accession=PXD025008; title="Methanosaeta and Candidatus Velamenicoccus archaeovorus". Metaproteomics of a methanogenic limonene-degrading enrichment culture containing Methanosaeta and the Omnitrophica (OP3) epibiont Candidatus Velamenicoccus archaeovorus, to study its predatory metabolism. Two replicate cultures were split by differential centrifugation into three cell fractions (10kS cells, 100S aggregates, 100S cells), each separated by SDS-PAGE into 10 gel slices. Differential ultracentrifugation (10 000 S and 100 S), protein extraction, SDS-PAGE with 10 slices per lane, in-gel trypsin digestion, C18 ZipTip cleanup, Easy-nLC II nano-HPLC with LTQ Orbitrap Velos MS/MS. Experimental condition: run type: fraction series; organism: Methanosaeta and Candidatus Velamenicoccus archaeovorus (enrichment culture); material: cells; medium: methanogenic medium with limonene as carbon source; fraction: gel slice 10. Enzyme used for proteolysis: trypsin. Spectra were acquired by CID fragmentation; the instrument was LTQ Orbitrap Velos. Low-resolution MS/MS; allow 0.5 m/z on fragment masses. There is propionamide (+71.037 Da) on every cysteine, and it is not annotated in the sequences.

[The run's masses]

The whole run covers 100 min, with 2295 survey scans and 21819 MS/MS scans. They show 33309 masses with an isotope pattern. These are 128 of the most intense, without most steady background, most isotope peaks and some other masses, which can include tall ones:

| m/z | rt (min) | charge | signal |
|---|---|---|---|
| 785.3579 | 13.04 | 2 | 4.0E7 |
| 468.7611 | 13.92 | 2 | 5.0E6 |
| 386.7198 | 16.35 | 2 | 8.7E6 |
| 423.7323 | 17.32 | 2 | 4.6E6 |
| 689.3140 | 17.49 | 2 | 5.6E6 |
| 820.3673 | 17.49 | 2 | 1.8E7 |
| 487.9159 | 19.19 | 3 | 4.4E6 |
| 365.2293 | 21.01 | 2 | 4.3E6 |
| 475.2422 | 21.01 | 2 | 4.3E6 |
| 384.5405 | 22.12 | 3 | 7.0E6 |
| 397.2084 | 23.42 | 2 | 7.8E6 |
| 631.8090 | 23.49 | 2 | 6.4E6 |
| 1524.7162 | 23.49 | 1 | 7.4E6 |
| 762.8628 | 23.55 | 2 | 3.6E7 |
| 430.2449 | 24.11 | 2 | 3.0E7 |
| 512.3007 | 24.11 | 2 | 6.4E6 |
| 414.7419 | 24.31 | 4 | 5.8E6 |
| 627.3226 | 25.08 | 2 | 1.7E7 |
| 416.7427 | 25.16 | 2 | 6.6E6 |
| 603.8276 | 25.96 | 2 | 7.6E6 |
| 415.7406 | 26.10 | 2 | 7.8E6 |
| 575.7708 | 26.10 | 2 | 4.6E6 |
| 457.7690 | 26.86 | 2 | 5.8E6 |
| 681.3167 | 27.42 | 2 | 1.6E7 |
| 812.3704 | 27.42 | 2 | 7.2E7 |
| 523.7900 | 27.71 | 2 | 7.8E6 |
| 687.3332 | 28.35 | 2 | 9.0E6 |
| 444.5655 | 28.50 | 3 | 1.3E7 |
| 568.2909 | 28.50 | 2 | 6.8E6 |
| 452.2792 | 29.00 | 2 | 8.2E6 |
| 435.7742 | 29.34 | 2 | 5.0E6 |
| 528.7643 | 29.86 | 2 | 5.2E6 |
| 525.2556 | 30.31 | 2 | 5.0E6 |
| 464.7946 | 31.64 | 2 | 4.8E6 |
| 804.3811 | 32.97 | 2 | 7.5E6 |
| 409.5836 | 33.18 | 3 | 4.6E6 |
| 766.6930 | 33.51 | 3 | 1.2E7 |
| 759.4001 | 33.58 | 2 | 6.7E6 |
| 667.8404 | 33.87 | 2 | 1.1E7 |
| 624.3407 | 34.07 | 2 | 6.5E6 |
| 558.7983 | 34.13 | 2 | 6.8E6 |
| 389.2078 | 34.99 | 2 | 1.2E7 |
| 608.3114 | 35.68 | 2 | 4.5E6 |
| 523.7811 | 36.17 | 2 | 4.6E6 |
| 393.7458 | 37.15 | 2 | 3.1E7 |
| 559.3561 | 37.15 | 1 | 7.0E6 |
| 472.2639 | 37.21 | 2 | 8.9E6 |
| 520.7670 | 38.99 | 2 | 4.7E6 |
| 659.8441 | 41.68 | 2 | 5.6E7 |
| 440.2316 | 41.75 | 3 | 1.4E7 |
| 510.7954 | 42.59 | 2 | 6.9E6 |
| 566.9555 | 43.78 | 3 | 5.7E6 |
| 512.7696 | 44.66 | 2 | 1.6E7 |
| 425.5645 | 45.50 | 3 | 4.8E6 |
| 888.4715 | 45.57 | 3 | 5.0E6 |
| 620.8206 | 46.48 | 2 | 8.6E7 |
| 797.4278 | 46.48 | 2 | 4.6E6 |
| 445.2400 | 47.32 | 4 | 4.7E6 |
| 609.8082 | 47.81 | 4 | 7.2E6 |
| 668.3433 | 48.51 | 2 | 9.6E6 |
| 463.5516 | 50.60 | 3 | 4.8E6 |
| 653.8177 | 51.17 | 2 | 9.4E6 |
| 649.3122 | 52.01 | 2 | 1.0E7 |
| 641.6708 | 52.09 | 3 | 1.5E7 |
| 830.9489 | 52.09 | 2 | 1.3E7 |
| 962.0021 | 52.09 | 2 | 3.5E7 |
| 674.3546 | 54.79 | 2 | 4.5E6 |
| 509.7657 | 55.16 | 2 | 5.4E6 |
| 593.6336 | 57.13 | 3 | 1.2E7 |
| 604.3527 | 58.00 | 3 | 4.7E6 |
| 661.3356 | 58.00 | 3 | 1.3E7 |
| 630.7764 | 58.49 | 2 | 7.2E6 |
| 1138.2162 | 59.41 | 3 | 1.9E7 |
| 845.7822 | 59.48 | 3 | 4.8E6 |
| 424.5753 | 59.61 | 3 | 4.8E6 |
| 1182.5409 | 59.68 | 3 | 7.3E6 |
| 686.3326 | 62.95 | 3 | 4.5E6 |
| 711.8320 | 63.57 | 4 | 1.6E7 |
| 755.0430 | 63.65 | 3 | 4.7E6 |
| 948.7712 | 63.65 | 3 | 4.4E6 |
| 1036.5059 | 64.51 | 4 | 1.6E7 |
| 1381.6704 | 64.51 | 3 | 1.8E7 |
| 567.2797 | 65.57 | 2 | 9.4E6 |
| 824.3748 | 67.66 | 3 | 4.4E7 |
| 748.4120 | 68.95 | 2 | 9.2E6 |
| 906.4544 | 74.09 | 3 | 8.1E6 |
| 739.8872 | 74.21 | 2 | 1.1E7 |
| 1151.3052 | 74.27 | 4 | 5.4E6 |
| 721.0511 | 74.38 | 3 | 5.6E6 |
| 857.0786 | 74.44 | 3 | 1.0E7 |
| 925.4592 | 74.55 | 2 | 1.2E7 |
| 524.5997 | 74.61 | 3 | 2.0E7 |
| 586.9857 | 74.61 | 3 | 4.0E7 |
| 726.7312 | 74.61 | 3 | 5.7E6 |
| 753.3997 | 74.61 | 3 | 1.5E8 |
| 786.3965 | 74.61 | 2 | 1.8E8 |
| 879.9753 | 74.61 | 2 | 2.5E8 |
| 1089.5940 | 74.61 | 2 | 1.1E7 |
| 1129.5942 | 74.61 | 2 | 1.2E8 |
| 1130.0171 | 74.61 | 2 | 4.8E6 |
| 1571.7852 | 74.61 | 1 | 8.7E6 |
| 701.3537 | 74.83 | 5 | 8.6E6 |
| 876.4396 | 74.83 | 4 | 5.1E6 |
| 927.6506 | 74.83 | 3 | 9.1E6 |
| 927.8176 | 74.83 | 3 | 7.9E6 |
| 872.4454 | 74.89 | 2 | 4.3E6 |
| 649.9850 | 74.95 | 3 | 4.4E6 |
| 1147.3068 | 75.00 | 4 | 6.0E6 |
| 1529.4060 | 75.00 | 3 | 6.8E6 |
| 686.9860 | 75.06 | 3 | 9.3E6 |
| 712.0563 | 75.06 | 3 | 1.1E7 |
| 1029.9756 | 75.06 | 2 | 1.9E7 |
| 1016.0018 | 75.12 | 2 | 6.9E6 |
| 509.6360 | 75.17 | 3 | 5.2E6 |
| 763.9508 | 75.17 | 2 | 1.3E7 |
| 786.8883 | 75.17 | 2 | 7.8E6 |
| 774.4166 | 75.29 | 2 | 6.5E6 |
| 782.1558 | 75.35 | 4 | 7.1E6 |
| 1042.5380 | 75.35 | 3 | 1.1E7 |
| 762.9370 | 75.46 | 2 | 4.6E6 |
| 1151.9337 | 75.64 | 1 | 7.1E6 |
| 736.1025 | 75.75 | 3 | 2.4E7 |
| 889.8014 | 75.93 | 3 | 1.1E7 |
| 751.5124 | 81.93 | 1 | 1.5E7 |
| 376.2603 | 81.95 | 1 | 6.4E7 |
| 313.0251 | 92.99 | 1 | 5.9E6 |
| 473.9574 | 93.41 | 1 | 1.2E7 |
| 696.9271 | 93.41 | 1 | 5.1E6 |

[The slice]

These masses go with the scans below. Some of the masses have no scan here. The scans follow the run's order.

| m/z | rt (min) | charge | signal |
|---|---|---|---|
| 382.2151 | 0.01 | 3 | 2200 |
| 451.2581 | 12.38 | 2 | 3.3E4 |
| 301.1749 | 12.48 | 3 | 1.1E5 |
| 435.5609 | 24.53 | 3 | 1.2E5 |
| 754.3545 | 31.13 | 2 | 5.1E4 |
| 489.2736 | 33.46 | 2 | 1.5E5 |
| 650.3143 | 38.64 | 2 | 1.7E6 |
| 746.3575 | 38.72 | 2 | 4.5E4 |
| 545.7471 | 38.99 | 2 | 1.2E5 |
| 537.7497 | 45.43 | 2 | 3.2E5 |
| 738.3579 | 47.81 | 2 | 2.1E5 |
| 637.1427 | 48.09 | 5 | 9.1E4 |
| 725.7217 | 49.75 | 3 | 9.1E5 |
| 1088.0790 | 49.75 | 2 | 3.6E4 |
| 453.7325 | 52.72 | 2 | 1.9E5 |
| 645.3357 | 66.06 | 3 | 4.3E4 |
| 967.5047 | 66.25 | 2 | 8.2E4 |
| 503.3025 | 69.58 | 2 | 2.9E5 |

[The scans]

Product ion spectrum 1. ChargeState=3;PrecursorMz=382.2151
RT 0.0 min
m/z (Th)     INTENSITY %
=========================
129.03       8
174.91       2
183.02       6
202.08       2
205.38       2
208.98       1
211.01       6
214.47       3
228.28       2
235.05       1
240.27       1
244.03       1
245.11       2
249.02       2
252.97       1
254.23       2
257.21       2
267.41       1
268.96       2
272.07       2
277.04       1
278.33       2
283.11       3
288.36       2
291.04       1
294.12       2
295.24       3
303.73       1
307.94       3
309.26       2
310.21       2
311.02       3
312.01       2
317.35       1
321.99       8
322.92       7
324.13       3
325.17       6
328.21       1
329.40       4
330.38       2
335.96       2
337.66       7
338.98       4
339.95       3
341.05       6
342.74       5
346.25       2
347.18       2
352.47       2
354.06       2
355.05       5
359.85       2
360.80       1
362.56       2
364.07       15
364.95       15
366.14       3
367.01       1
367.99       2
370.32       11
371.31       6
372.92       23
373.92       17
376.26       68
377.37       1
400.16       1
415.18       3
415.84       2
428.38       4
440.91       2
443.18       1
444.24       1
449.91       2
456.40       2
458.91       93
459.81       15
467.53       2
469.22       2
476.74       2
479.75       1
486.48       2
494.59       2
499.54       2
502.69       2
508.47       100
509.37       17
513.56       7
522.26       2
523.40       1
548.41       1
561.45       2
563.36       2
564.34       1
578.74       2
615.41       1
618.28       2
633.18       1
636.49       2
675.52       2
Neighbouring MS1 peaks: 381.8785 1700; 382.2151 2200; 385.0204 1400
Peak annotations: none made
Interpretation: no peptide assigned

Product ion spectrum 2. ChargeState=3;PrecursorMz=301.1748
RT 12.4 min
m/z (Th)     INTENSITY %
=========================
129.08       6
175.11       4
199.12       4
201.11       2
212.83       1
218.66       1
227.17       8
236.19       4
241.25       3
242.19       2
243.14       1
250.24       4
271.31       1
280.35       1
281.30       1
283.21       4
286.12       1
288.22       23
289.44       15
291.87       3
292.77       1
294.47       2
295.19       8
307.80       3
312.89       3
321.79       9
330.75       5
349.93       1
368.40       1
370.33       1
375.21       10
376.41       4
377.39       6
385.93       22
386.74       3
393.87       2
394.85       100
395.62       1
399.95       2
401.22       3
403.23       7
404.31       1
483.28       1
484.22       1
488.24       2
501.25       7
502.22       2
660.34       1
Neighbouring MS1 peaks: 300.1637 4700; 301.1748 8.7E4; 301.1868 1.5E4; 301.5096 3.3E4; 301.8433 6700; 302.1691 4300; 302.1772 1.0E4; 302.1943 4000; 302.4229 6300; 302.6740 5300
Peak annotations:
mz,ion
175.11,y1
250.24,b4^2
288.22,y2
295.19,prec-18^3
307.80,b5^2
321.79,y5-18^2
330.75,y5^2
385.93,y6-18^2
394.85,y6^2
403.23,y3
404.31,y3 isotope
Interpretation: LKQEDLR - 0.99

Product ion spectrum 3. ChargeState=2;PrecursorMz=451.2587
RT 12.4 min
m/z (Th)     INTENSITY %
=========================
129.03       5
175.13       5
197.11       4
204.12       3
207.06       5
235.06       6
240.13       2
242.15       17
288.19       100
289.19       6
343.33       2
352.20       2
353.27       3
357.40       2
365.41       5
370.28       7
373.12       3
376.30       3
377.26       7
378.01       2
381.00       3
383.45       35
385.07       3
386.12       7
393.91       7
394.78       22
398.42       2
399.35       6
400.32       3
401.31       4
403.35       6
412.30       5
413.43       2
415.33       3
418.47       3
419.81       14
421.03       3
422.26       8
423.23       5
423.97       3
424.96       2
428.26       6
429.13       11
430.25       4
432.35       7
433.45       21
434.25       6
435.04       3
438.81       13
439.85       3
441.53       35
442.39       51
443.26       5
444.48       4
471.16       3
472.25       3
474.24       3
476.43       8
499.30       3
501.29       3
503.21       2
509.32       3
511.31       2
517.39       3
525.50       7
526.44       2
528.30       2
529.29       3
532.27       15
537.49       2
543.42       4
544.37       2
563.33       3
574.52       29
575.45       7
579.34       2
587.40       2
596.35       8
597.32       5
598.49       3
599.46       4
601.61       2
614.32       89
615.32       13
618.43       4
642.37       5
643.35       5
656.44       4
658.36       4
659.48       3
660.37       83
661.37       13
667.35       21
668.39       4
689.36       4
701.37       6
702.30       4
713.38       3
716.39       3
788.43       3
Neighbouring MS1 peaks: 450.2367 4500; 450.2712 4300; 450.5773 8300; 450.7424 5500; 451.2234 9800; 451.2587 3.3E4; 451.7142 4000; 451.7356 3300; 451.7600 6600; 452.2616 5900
The same neutral mass as scan 2, in a different charge state and at about the same time. The peaks in common include scan 2's y1, y2 and y6^2.
Peak annotations:
mz,ion
175.13,y1
242.15,b2
288.19,y2
352.20,b3-18
353.27,b3-17
370.28,b3
394.78,y6^2
442.39,prec-18^2
499.30,b4
532.27,y4
596.35,b5-18
614.32,b5
615.32,b5 isotope
643.35,y5-17
660.37,y5
661.37,y5 isotope
788.43,y6
Interpretation: LKQEDLR - 0.98

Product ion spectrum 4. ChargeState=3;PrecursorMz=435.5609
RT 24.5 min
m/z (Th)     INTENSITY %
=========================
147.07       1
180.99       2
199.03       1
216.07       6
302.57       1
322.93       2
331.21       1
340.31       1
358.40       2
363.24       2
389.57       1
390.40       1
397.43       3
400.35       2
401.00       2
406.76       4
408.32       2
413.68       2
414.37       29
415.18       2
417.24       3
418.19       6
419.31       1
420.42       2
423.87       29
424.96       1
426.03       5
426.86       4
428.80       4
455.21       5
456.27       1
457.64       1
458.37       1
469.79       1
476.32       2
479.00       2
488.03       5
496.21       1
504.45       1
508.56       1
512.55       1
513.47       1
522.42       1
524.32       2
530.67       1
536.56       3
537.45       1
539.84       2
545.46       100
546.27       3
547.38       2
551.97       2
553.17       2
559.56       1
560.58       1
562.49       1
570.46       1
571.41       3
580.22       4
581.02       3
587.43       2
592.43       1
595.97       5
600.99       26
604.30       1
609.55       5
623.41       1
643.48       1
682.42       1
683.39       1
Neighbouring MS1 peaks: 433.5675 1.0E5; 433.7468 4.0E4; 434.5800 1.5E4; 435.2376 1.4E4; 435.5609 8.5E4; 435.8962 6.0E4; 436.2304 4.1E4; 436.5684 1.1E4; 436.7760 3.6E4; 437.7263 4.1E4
Peak annotations:
mz,ion
216.07,b2
363.24,y3
414.37,y7-18^2
488.03,y8^2
545.46,y9^2
609.55,y10^2
Interpretation: SQDEIQKITDK - 0.95

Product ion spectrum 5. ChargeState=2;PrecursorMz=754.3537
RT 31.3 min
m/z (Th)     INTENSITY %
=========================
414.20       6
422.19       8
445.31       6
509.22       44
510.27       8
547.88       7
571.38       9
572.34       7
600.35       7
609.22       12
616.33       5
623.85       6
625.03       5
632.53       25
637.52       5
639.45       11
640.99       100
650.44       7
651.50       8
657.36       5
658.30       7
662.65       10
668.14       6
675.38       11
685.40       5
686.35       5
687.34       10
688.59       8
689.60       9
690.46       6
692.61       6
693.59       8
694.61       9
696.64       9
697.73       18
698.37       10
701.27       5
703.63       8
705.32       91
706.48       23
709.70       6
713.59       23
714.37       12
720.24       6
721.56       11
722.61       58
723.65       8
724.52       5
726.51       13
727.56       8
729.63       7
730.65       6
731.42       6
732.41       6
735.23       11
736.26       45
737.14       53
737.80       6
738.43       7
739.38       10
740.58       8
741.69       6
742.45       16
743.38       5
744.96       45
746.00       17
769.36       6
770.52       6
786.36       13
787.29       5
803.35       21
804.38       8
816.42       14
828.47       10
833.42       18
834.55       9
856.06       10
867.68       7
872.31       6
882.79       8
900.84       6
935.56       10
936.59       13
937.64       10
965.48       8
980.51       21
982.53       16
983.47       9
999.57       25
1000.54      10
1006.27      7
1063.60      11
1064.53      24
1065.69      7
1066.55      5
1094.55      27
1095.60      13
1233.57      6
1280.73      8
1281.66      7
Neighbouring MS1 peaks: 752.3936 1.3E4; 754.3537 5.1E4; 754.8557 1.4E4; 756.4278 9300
Peak annotations:
mz,ion
414.20,b3
422.19,y3
509.22,y4
547.88,y9^2
640.99,y10^2
657.36,b5-18
658.30,b5-17
675.38,b5
687.34,y6-18
705.32,y6
706.48,y6 isotope
744.96,prec-18^2
786.36,b6-17
787.29,b6-17 isotope
803.35,b6
804.38,b6 isotope
816.42,y7-17
833.42,y7
834.55,y7 isotope
980.51,y8
982.53,b8-17
983.47,b8-17 isotope
999.57,b8
1000.54,b8 isotope
1094.55,y9
1095.60,y9 isotope
1233.57,b10
Interpretation: INWNM(ox)QPVSM(ox)QK - 0.99

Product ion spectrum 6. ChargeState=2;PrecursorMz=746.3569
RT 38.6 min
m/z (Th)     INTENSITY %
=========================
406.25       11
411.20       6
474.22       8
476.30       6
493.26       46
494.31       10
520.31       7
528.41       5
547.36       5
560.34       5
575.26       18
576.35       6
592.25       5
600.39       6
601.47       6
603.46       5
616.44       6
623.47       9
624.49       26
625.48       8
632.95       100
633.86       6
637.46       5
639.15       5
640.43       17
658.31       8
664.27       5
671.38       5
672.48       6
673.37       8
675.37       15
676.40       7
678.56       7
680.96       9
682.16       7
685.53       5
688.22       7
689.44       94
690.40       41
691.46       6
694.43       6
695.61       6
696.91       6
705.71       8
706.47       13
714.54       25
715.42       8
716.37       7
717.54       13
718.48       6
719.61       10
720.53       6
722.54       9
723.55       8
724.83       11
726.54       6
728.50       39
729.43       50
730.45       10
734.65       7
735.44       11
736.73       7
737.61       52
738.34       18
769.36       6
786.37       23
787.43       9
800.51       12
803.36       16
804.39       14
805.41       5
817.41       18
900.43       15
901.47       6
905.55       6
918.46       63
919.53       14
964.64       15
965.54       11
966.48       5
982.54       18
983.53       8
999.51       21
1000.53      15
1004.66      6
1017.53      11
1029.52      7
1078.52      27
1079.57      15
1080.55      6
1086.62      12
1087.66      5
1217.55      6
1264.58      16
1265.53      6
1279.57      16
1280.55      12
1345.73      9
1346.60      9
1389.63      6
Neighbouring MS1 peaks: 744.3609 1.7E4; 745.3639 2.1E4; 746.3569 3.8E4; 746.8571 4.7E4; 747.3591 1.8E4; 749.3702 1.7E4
Compared with scan 5, this peptide measures about 15.99 Da lighter. Recurring here: scan 5's b5, b6 and b8. Moved by the same mass: that scan's b10 to 1217.55, y3 to 406.25, y4 to 493.26, y6 to 689.44, y7 to 817.41.
Peak annotations:
mz,ion
406.25,y3
476.30,y4-17
493.26,y4
494.31,y4 isotope
528.41,b4
575.26,y5-17
576.35,y5-17 isotope
592.25,y5
632.95,y10^2
658.31,b5-17
671.38,y6-18
675.37,b5
676.40,b5 isotope
689.44,y6
690.40,y6 isotope
737.61,prec-18^2
786.37,b6-17
787.43,b6-17 isotope
803.36,b6
817.41,y7
900.43,b7
901.47,b7 isotope
982.54,b8-17
983.53,b8-17 isotope
999.51,b8
1000.53,b8 isotope
1078.52,y9
1079.57,y9 isotope
1086.62,b9
1087.66,b9 isotope
1217.55,b10
1264.58,y10
1265.53,y10 isotope
1345.73,b11
Interpretation: INWNM(ox)QPVSMQK - 0.99

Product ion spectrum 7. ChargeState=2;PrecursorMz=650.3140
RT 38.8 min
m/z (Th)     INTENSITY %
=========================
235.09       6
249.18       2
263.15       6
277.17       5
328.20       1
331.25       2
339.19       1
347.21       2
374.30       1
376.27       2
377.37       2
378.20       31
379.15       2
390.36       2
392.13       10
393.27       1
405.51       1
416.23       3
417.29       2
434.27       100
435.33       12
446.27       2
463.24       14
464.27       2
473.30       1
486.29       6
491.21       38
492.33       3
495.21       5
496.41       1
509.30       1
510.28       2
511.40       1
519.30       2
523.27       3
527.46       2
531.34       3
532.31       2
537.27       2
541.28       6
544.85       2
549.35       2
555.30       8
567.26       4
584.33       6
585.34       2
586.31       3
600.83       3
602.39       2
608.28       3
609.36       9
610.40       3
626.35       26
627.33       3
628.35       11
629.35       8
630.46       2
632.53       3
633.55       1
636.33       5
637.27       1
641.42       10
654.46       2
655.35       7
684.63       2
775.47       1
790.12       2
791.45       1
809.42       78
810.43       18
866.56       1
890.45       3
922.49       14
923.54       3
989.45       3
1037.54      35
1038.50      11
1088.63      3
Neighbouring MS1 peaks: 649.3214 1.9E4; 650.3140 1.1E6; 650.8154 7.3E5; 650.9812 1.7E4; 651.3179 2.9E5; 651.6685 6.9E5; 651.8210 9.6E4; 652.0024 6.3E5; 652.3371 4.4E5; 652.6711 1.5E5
Peak annotations:
mz,ion
235.09,a2
263.15,b2
378.20,b3
379.15,b3 isotope
416.23,y4-18
434.27,y4
435.33,y4 isotope
463.24,a4
491.21,b4
492.33,b4 isotope
519.30,y9^2
531.34,y5-18
600.83,y10^2
626.35,a5
628.35,y6-18
636.33,b5-18
637.27,b5-18 isotope
641.42,prec-18^2
654.46,b5
809.42,y7
810.43,y7 isotope
922.49,y8
1037.54,y9
1038.50,y9 isotope
Interpretation: VYDLYPDGTTR - 0.99

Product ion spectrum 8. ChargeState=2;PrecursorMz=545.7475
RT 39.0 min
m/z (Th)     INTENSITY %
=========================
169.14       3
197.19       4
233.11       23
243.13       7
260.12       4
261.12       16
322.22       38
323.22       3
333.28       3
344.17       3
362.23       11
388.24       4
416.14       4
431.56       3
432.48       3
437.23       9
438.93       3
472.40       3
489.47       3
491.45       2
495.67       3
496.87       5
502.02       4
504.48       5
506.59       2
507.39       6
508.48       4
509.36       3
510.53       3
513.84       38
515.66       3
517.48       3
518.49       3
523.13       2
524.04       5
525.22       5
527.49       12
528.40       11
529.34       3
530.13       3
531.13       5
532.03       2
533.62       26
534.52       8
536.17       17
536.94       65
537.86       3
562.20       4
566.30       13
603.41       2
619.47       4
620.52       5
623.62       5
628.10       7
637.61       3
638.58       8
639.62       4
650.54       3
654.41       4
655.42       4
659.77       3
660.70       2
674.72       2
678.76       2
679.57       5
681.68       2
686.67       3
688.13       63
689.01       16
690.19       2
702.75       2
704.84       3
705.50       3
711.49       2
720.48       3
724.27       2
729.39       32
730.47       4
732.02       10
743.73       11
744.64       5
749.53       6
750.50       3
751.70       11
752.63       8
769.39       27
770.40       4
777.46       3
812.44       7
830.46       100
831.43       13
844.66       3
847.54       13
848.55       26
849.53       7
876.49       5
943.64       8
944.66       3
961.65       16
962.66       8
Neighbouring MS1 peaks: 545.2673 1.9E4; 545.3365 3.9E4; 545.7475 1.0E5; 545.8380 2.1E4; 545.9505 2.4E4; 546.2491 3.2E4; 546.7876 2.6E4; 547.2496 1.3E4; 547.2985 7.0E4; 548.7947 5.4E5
Peak annotations:
mz,ion
233.11,a2
243.13,b2-18
261.12,b2
322.22,y2
344.17,b3-18
362.23,b3
437.23,y3
525.22,b4
536.94,prec-18^2
566.30,y4
654.41,b5
729.39,y5
730.47,y5 isotope
769.39,b6
770.40,b6 isotope
812.44,y6-18
830.46,y6
831.43,y6 isotope
Interpretation: M(ox)ITYEDFR - 0.99

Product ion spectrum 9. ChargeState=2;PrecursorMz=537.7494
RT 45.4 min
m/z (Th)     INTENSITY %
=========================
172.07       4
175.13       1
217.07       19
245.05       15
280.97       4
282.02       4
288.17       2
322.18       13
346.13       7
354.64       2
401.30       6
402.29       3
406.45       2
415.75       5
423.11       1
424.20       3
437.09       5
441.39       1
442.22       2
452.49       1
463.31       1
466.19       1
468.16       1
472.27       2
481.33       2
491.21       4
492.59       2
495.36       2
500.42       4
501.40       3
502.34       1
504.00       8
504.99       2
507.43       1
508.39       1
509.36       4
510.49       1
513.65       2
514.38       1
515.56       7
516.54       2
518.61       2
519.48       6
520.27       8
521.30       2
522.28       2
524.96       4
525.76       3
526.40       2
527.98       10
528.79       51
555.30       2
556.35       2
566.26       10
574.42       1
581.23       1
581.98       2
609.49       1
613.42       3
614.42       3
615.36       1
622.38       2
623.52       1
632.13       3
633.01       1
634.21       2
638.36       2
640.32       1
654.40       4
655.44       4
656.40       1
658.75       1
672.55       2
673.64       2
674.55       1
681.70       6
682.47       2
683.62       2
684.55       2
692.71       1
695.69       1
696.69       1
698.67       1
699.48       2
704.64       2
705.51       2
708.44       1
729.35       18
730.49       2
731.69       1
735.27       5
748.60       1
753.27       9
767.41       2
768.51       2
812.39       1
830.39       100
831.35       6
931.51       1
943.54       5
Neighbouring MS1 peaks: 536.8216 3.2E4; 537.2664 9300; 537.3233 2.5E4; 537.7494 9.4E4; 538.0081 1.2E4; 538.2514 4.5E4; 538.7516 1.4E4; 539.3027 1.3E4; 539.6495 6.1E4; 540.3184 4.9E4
Relative to scan 8, the neutral mass is about 16.00 Da lighter. Shared peaks include scan 8's y2, y3, y4, y5 and y6. Moved by the same mass: scan 8's b2 to 245.05, b3 to 346.13, b4 to 509.36, b6 to 753.27.
Peak annotations:
mz,ion
217.07,a2
245.05,b2
322.18,y2
346.13,b3
415.75,y6^2
437.09,y3
472.27,y7^2
491.21,b4-18
509.36,b4
510.49,b4 isotope
528.79,prec-18^2
566.26,y4
729.35,y5
730.49,y5 isotope
735.27,b6-18
753.27,b6
830.39,y6
831.35,y6 isotope
943.54,y7
Interpretation: MITYEDFR - 0.99

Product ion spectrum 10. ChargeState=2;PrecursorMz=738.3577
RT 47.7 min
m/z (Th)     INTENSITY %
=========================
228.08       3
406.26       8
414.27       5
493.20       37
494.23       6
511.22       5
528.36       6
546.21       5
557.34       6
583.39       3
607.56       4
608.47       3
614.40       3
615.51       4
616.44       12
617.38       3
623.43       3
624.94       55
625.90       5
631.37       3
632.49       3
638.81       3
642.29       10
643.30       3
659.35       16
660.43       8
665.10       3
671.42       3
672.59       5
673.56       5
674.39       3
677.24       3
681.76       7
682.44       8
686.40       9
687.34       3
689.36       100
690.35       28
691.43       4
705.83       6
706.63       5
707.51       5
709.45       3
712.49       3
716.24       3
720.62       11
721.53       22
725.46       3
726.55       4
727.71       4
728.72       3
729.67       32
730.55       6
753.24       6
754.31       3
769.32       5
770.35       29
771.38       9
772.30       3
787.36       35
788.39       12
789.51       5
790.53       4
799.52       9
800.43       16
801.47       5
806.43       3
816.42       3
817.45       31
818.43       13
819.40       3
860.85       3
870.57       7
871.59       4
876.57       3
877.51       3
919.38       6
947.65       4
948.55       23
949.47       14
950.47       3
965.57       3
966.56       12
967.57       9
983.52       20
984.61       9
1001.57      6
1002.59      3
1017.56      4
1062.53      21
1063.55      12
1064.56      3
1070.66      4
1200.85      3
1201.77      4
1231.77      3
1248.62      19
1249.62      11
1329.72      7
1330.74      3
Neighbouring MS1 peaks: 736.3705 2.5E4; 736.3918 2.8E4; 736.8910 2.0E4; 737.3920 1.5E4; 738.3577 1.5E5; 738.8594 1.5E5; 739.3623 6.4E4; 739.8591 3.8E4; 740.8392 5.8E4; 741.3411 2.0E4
Relative to scan 6, the neutral mass is about 16.00 Da lighter. Shared peaks include scan 6's b4, y3, y4, y6 and y7. Shifted by that mass: scan 6's b5 to 659.35, b6 to 787.36, b8 to 983.52, b9 to 1070.66, b11 to 1329.72.
Peak annotations:
mz,ion
228.08,b2
406.26,y3
414.27,b3
493.20,y4
494.23,y4 isotope
511.22,b4-17
528.36,b4
624.94,y10^2
631.37,a5
642.29,b5-17
643.30,b5-17 isotope
659.35,b5
660.43,b5 isotope
671.42,y6-18
689.36,y6
690.35,y6 isotope
729.67,prec-18^2
769.32,b6-18
770.35,b6-17
771.38,b6-17 isotope
787.36,b6
788.39,b6 isotope
799.52,y7-18
800.43,y7-17
801.47,y7-17 isotope
817.45,y7
818.43,y7 isotope
948.55,y8
949.47,y8 isotope
965.57,b8-18
966.56,b8-17
967.57,b8-17 isotope
983.52,b8
984.61,b8 isotope
1062.53,y9
1063.55,y9 isotope
1070.66,b9
1248.62,y10
1249.62,y10 isotope
1329.72,b11
1330.74,b11 isotope
Interpretation: INWNMQPVSMQK - 0.99

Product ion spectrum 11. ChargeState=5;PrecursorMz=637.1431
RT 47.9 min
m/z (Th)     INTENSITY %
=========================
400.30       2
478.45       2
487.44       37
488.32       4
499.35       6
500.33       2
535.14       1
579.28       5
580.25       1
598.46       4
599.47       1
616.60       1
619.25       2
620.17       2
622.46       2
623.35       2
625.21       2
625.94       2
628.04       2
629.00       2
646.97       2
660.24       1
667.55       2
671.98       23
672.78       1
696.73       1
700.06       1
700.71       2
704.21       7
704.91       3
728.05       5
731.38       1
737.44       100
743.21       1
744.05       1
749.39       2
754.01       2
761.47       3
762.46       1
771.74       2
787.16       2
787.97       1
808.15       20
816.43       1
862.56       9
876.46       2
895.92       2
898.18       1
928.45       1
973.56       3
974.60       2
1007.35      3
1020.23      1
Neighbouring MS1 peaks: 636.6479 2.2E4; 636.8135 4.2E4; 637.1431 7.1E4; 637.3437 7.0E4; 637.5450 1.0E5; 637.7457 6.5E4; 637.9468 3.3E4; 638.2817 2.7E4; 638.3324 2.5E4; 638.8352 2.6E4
Peak annotations:
mz,ion
400.30,y4
487.44,y9^2
499.35,y5
500.33,y5 isotope
598.46,y6
599.47,y6 isotope
671.98,b19^3
737.44,b21^3
761.47,y7
762.46,y7 isotope
808.15,b23^3
862.56,b24^3
876.46,y8
973.56,y9
974.60,y9 isotope
Interpretation: VAEDQKFLEKGEGRPAVSAPVPDYVVPGVK - 0.90

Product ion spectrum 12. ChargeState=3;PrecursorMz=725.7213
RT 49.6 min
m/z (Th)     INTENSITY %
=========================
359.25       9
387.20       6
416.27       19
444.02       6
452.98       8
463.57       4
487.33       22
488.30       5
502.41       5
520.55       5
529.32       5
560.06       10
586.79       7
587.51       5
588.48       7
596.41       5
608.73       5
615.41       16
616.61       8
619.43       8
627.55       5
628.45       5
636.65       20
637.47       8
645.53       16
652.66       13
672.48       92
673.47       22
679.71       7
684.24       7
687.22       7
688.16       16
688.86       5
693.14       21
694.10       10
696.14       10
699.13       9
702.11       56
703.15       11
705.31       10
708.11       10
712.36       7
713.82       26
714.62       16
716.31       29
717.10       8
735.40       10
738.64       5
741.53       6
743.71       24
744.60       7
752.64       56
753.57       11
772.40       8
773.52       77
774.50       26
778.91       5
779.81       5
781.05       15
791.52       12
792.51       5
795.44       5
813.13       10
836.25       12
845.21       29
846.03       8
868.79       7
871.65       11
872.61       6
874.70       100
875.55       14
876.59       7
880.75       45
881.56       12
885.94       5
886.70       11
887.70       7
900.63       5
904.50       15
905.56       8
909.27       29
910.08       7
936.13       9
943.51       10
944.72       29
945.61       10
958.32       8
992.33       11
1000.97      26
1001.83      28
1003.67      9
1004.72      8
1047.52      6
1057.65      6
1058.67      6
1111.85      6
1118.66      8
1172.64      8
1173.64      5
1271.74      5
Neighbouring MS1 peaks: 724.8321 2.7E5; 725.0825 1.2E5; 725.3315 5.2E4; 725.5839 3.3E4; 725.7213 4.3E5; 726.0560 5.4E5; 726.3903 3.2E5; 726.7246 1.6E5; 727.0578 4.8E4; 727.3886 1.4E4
Peak annotations:
mz,ion
359.25,y3
416.27,y4
487.33,y5
488.30,y5 isotope
529.32,y12^2
560.06,b10^2
588.48,b11^2
615.41,y6
619.43,b5
636.65,y14^2 or b13-18^2
645.53,b13^2
672.48,y7
673.47,y7 isotope
693.14,y15^2 or b14-18^2
702.11,b14^2
752.64,b15^2
773.52,y8
774.50,y8 isotope
781.05,b16^2
791.52,b7
792.51,b7 isotope
845.21,b17^2
871.65,b18-18^2
880.75,b18^2
886.70,y9
887.70,y9 isotope
904.50,b8
905.56,b8 isotope
909.27,b19^2
943.51,y10
944.72,b20^2
1000.97,b21^2
1003.67,b9
1057.65,y12
1118.66,b10
1172.64,y13
1173.64,y13 isotope
1271.74,y14
Interpretation: NKYNVTAIVDGGGLTGQAGALR - 0.99

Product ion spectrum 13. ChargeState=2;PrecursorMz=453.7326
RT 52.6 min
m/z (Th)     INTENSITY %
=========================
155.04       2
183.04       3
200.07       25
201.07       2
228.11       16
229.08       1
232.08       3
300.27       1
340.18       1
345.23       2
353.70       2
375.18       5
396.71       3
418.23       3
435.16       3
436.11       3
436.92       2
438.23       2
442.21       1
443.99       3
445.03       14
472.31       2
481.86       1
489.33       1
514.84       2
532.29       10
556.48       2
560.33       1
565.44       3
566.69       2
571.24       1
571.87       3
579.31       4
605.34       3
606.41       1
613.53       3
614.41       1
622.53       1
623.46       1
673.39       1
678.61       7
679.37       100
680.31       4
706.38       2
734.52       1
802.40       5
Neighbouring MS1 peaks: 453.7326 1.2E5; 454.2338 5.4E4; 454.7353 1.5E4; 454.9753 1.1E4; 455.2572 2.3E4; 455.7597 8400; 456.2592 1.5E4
Peak annotations:
mz,ion
200.07,a2
228.11,b2
232.08,y2
375.18,b3
396.71,y6^2
418.23,y3
445.03,prec-18^2
532.29,y4
679.37,y5
680.31,y5 isotope
Interpretation: NIFNWGR - 0.99

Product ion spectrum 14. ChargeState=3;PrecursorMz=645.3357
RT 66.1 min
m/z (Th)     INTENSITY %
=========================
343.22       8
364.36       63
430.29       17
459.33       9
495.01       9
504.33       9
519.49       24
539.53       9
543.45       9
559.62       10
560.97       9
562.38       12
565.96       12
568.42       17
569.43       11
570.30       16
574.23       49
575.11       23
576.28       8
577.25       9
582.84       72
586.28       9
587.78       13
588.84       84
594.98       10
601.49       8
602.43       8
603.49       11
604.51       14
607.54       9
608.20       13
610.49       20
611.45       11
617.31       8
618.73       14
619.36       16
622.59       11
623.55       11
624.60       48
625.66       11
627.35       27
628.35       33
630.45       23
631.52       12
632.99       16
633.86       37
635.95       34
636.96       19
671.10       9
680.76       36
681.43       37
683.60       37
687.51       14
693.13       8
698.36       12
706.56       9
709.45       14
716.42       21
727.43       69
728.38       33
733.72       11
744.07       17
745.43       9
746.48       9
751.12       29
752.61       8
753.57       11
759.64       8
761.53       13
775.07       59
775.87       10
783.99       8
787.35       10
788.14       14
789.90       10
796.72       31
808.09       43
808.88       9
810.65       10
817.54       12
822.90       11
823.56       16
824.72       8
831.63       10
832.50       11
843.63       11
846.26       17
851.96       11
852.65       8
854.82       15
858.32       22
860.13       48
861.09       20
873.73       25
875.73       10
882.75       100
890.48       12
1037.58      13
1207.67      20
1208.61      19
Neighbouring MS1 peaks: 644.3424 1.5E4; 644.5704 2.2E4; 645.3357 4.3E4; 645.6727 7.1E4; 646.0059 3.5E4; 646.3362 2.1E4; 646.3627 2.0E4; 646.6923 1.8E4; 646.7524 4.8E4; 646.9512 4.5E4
Peak annotations:
mz,ion
343.22,y3
364.36,y7^2
430.29,y4
495.01,y10^2
543.45,y5
568.42,y11^2
604.51,b12^2
618.73,y12^2
630.45,y6
631.52,y6 isotope
683.60,y13^2
698.36,b7
727.43,y7
728.38,y7 isotope
796.72,b16^2
882.75,y17^2
1207.67,b12
1208.61,b12 isotope
Interpretation: AVPTSLETFGGFPSLSAPR - 0.99

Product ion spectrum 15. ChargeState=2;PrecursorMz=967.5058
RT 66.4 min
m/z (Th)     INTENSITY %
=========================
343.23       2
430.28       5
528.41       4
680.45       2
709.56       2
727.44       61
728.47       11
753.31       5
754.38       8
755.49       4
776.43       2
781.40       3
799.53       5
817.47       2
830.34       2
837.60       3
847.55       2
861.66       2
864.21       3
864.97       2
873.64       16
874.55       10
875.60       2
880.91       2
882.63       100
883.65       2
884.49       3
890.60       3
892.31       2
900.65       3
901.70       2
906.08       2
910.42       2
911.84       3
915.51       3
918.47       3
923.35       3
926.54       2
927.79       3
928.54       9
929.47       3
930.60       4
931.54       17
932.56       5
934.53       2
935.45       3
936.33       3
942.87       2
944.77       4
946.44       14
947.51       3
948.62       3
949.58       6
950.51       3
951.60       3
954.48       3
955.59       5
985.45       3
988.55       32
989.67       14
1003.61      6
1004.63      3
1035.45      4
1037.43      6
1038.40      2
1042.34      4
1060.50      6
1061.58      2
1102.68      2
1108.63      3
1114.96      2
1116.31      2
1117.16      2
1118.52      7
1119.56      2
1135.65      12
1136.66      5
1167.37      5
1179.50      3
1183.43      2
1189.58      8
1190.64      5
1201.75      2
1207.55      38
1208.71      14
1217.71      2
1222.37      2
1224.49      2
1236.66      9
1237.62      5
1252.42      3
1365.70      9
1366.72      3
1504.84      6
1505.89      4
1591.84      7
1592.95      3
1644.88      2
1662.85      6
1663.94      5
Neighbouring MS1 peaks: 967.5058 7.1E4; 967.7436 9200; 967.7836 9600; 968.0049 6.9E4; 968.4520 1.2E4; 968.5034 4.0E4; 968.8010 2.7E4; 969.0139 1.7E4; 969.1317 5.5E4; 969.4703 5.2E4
Same neutral mass as scan 14, at another charge and at about the same time. Shared peaks include that scan's b12, y3, y4, y7 and y17^2.
Peak annotations:
mz,ion
343.23,y3
430.28,y4
680.45,b7-18
727.44,y7
728.47,y7 isotope
781.40,b8-18
799.53,b8
873.64,y17-18^2
874.55,y8
875.60,y8 isotope
882.63,y17^2
928.54,b9-18
929.47,b9-18 isotope
931.54,y9
932.56,y9 isotope
946.44,b9
947.51,b9 isotope
985.45,b10-18
988.55,y10
989.67,y10 isotope
1003.61,b10
1004.63,b10 isotope
1060.50,b11
1061.58,b11 isotope
1135.65,y11
1136.66,y11 isotope
1189.58,b12-18
1190.64,b12-18 isotope
1207.55,b12
1208.71,b12 isotope
1236.66,y12
1237.62,y12 isotope
1365.70,y13
1366.72,y13 isotope
1504.84,b15
1505.89,b15 isotope
1591.84,b16
1592.95,b16 isotope
1644.88,b17-18
1662.85,b17
1663.94,b17 isotope
Interpretation: AVPTSLETFGGFPSLSAPR - 0.99

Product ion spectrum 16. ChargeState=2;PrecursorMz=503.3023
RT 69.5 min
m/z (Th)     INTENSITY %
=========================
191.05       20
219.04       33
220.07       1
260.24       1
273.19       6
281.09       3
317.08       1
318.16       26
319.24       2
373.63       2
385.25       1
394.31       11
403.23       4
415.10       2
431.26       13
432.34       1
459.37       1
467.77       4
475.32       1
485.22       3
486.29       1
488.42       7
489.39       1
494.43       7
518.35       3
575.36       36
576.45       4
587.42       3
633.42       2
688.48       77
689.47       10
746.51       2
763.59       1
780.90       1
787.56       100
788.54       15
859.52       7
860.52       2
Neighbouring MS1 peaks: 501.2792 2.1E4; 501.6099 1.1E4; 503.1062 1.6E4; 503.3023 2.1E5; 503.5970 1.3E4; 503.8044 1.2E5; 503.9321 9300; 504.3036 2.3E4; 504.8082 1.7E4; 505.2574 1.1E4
Peak annotations:
mz,ion
191.05,a2
219.04,b2
318.16,b3
394.31,y7^2
403.23,a4
431.26,b4
432.34,b4 isotope
467.77,y8^2
488.42,y4
489.39,y4 isotope
494.43,prec-18^2
518.35,b5
575.36,y5
576.45,y5 isotope
688.48,y6
689.47,y6 isotope
746.51,b7
787.56,y7
788.54,y7 isotope
859.52,b8
860.52,b8 isotope
Interpretation: AFVLSDLLK - 0.99

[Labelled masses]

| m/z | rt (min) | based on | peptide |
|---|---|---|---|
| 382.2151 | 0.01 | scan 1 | unassigned |
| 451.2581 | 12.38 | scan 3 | LKQEDLR |
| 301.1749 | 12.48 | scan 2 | LKQEDLR |
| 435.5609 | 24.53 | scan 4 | SQDEIQKITDK |
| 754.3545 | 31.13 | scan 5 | INWNM(ox)QPVSM(ox)QK |
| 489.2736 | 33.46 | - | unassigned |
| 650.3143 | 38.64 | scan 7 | VYDLYPDGTTR |
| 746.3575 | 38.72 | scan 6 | INWNM(ox)QPVSMQK |
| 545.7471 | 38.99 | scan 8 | M(ox)ITYEDFR |
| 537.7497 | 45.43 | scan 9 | MITYEDFR |
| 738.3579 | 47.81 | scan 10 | INWNMQPVSMQK |
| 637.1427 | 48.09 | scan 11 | VAEDQKFLEKGEGRPAVSAPVPDYVVPGVK |
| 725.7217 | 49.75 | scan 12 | NKYNVTAIVDGGGLTGQAGALR |
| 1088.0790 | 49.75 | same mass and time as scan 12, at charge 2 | NKYNVTAIVDGGGLTGQAGALR |
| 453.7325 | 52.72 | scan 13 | NIFNWGR |
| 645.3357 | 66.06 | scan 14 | AVPTSLETFGGFPSLSAPR |
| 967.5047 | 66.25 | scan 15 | AVPTSLETFGGFPSLSAPR |
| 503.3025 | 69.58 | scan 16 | AFVLSDLLK |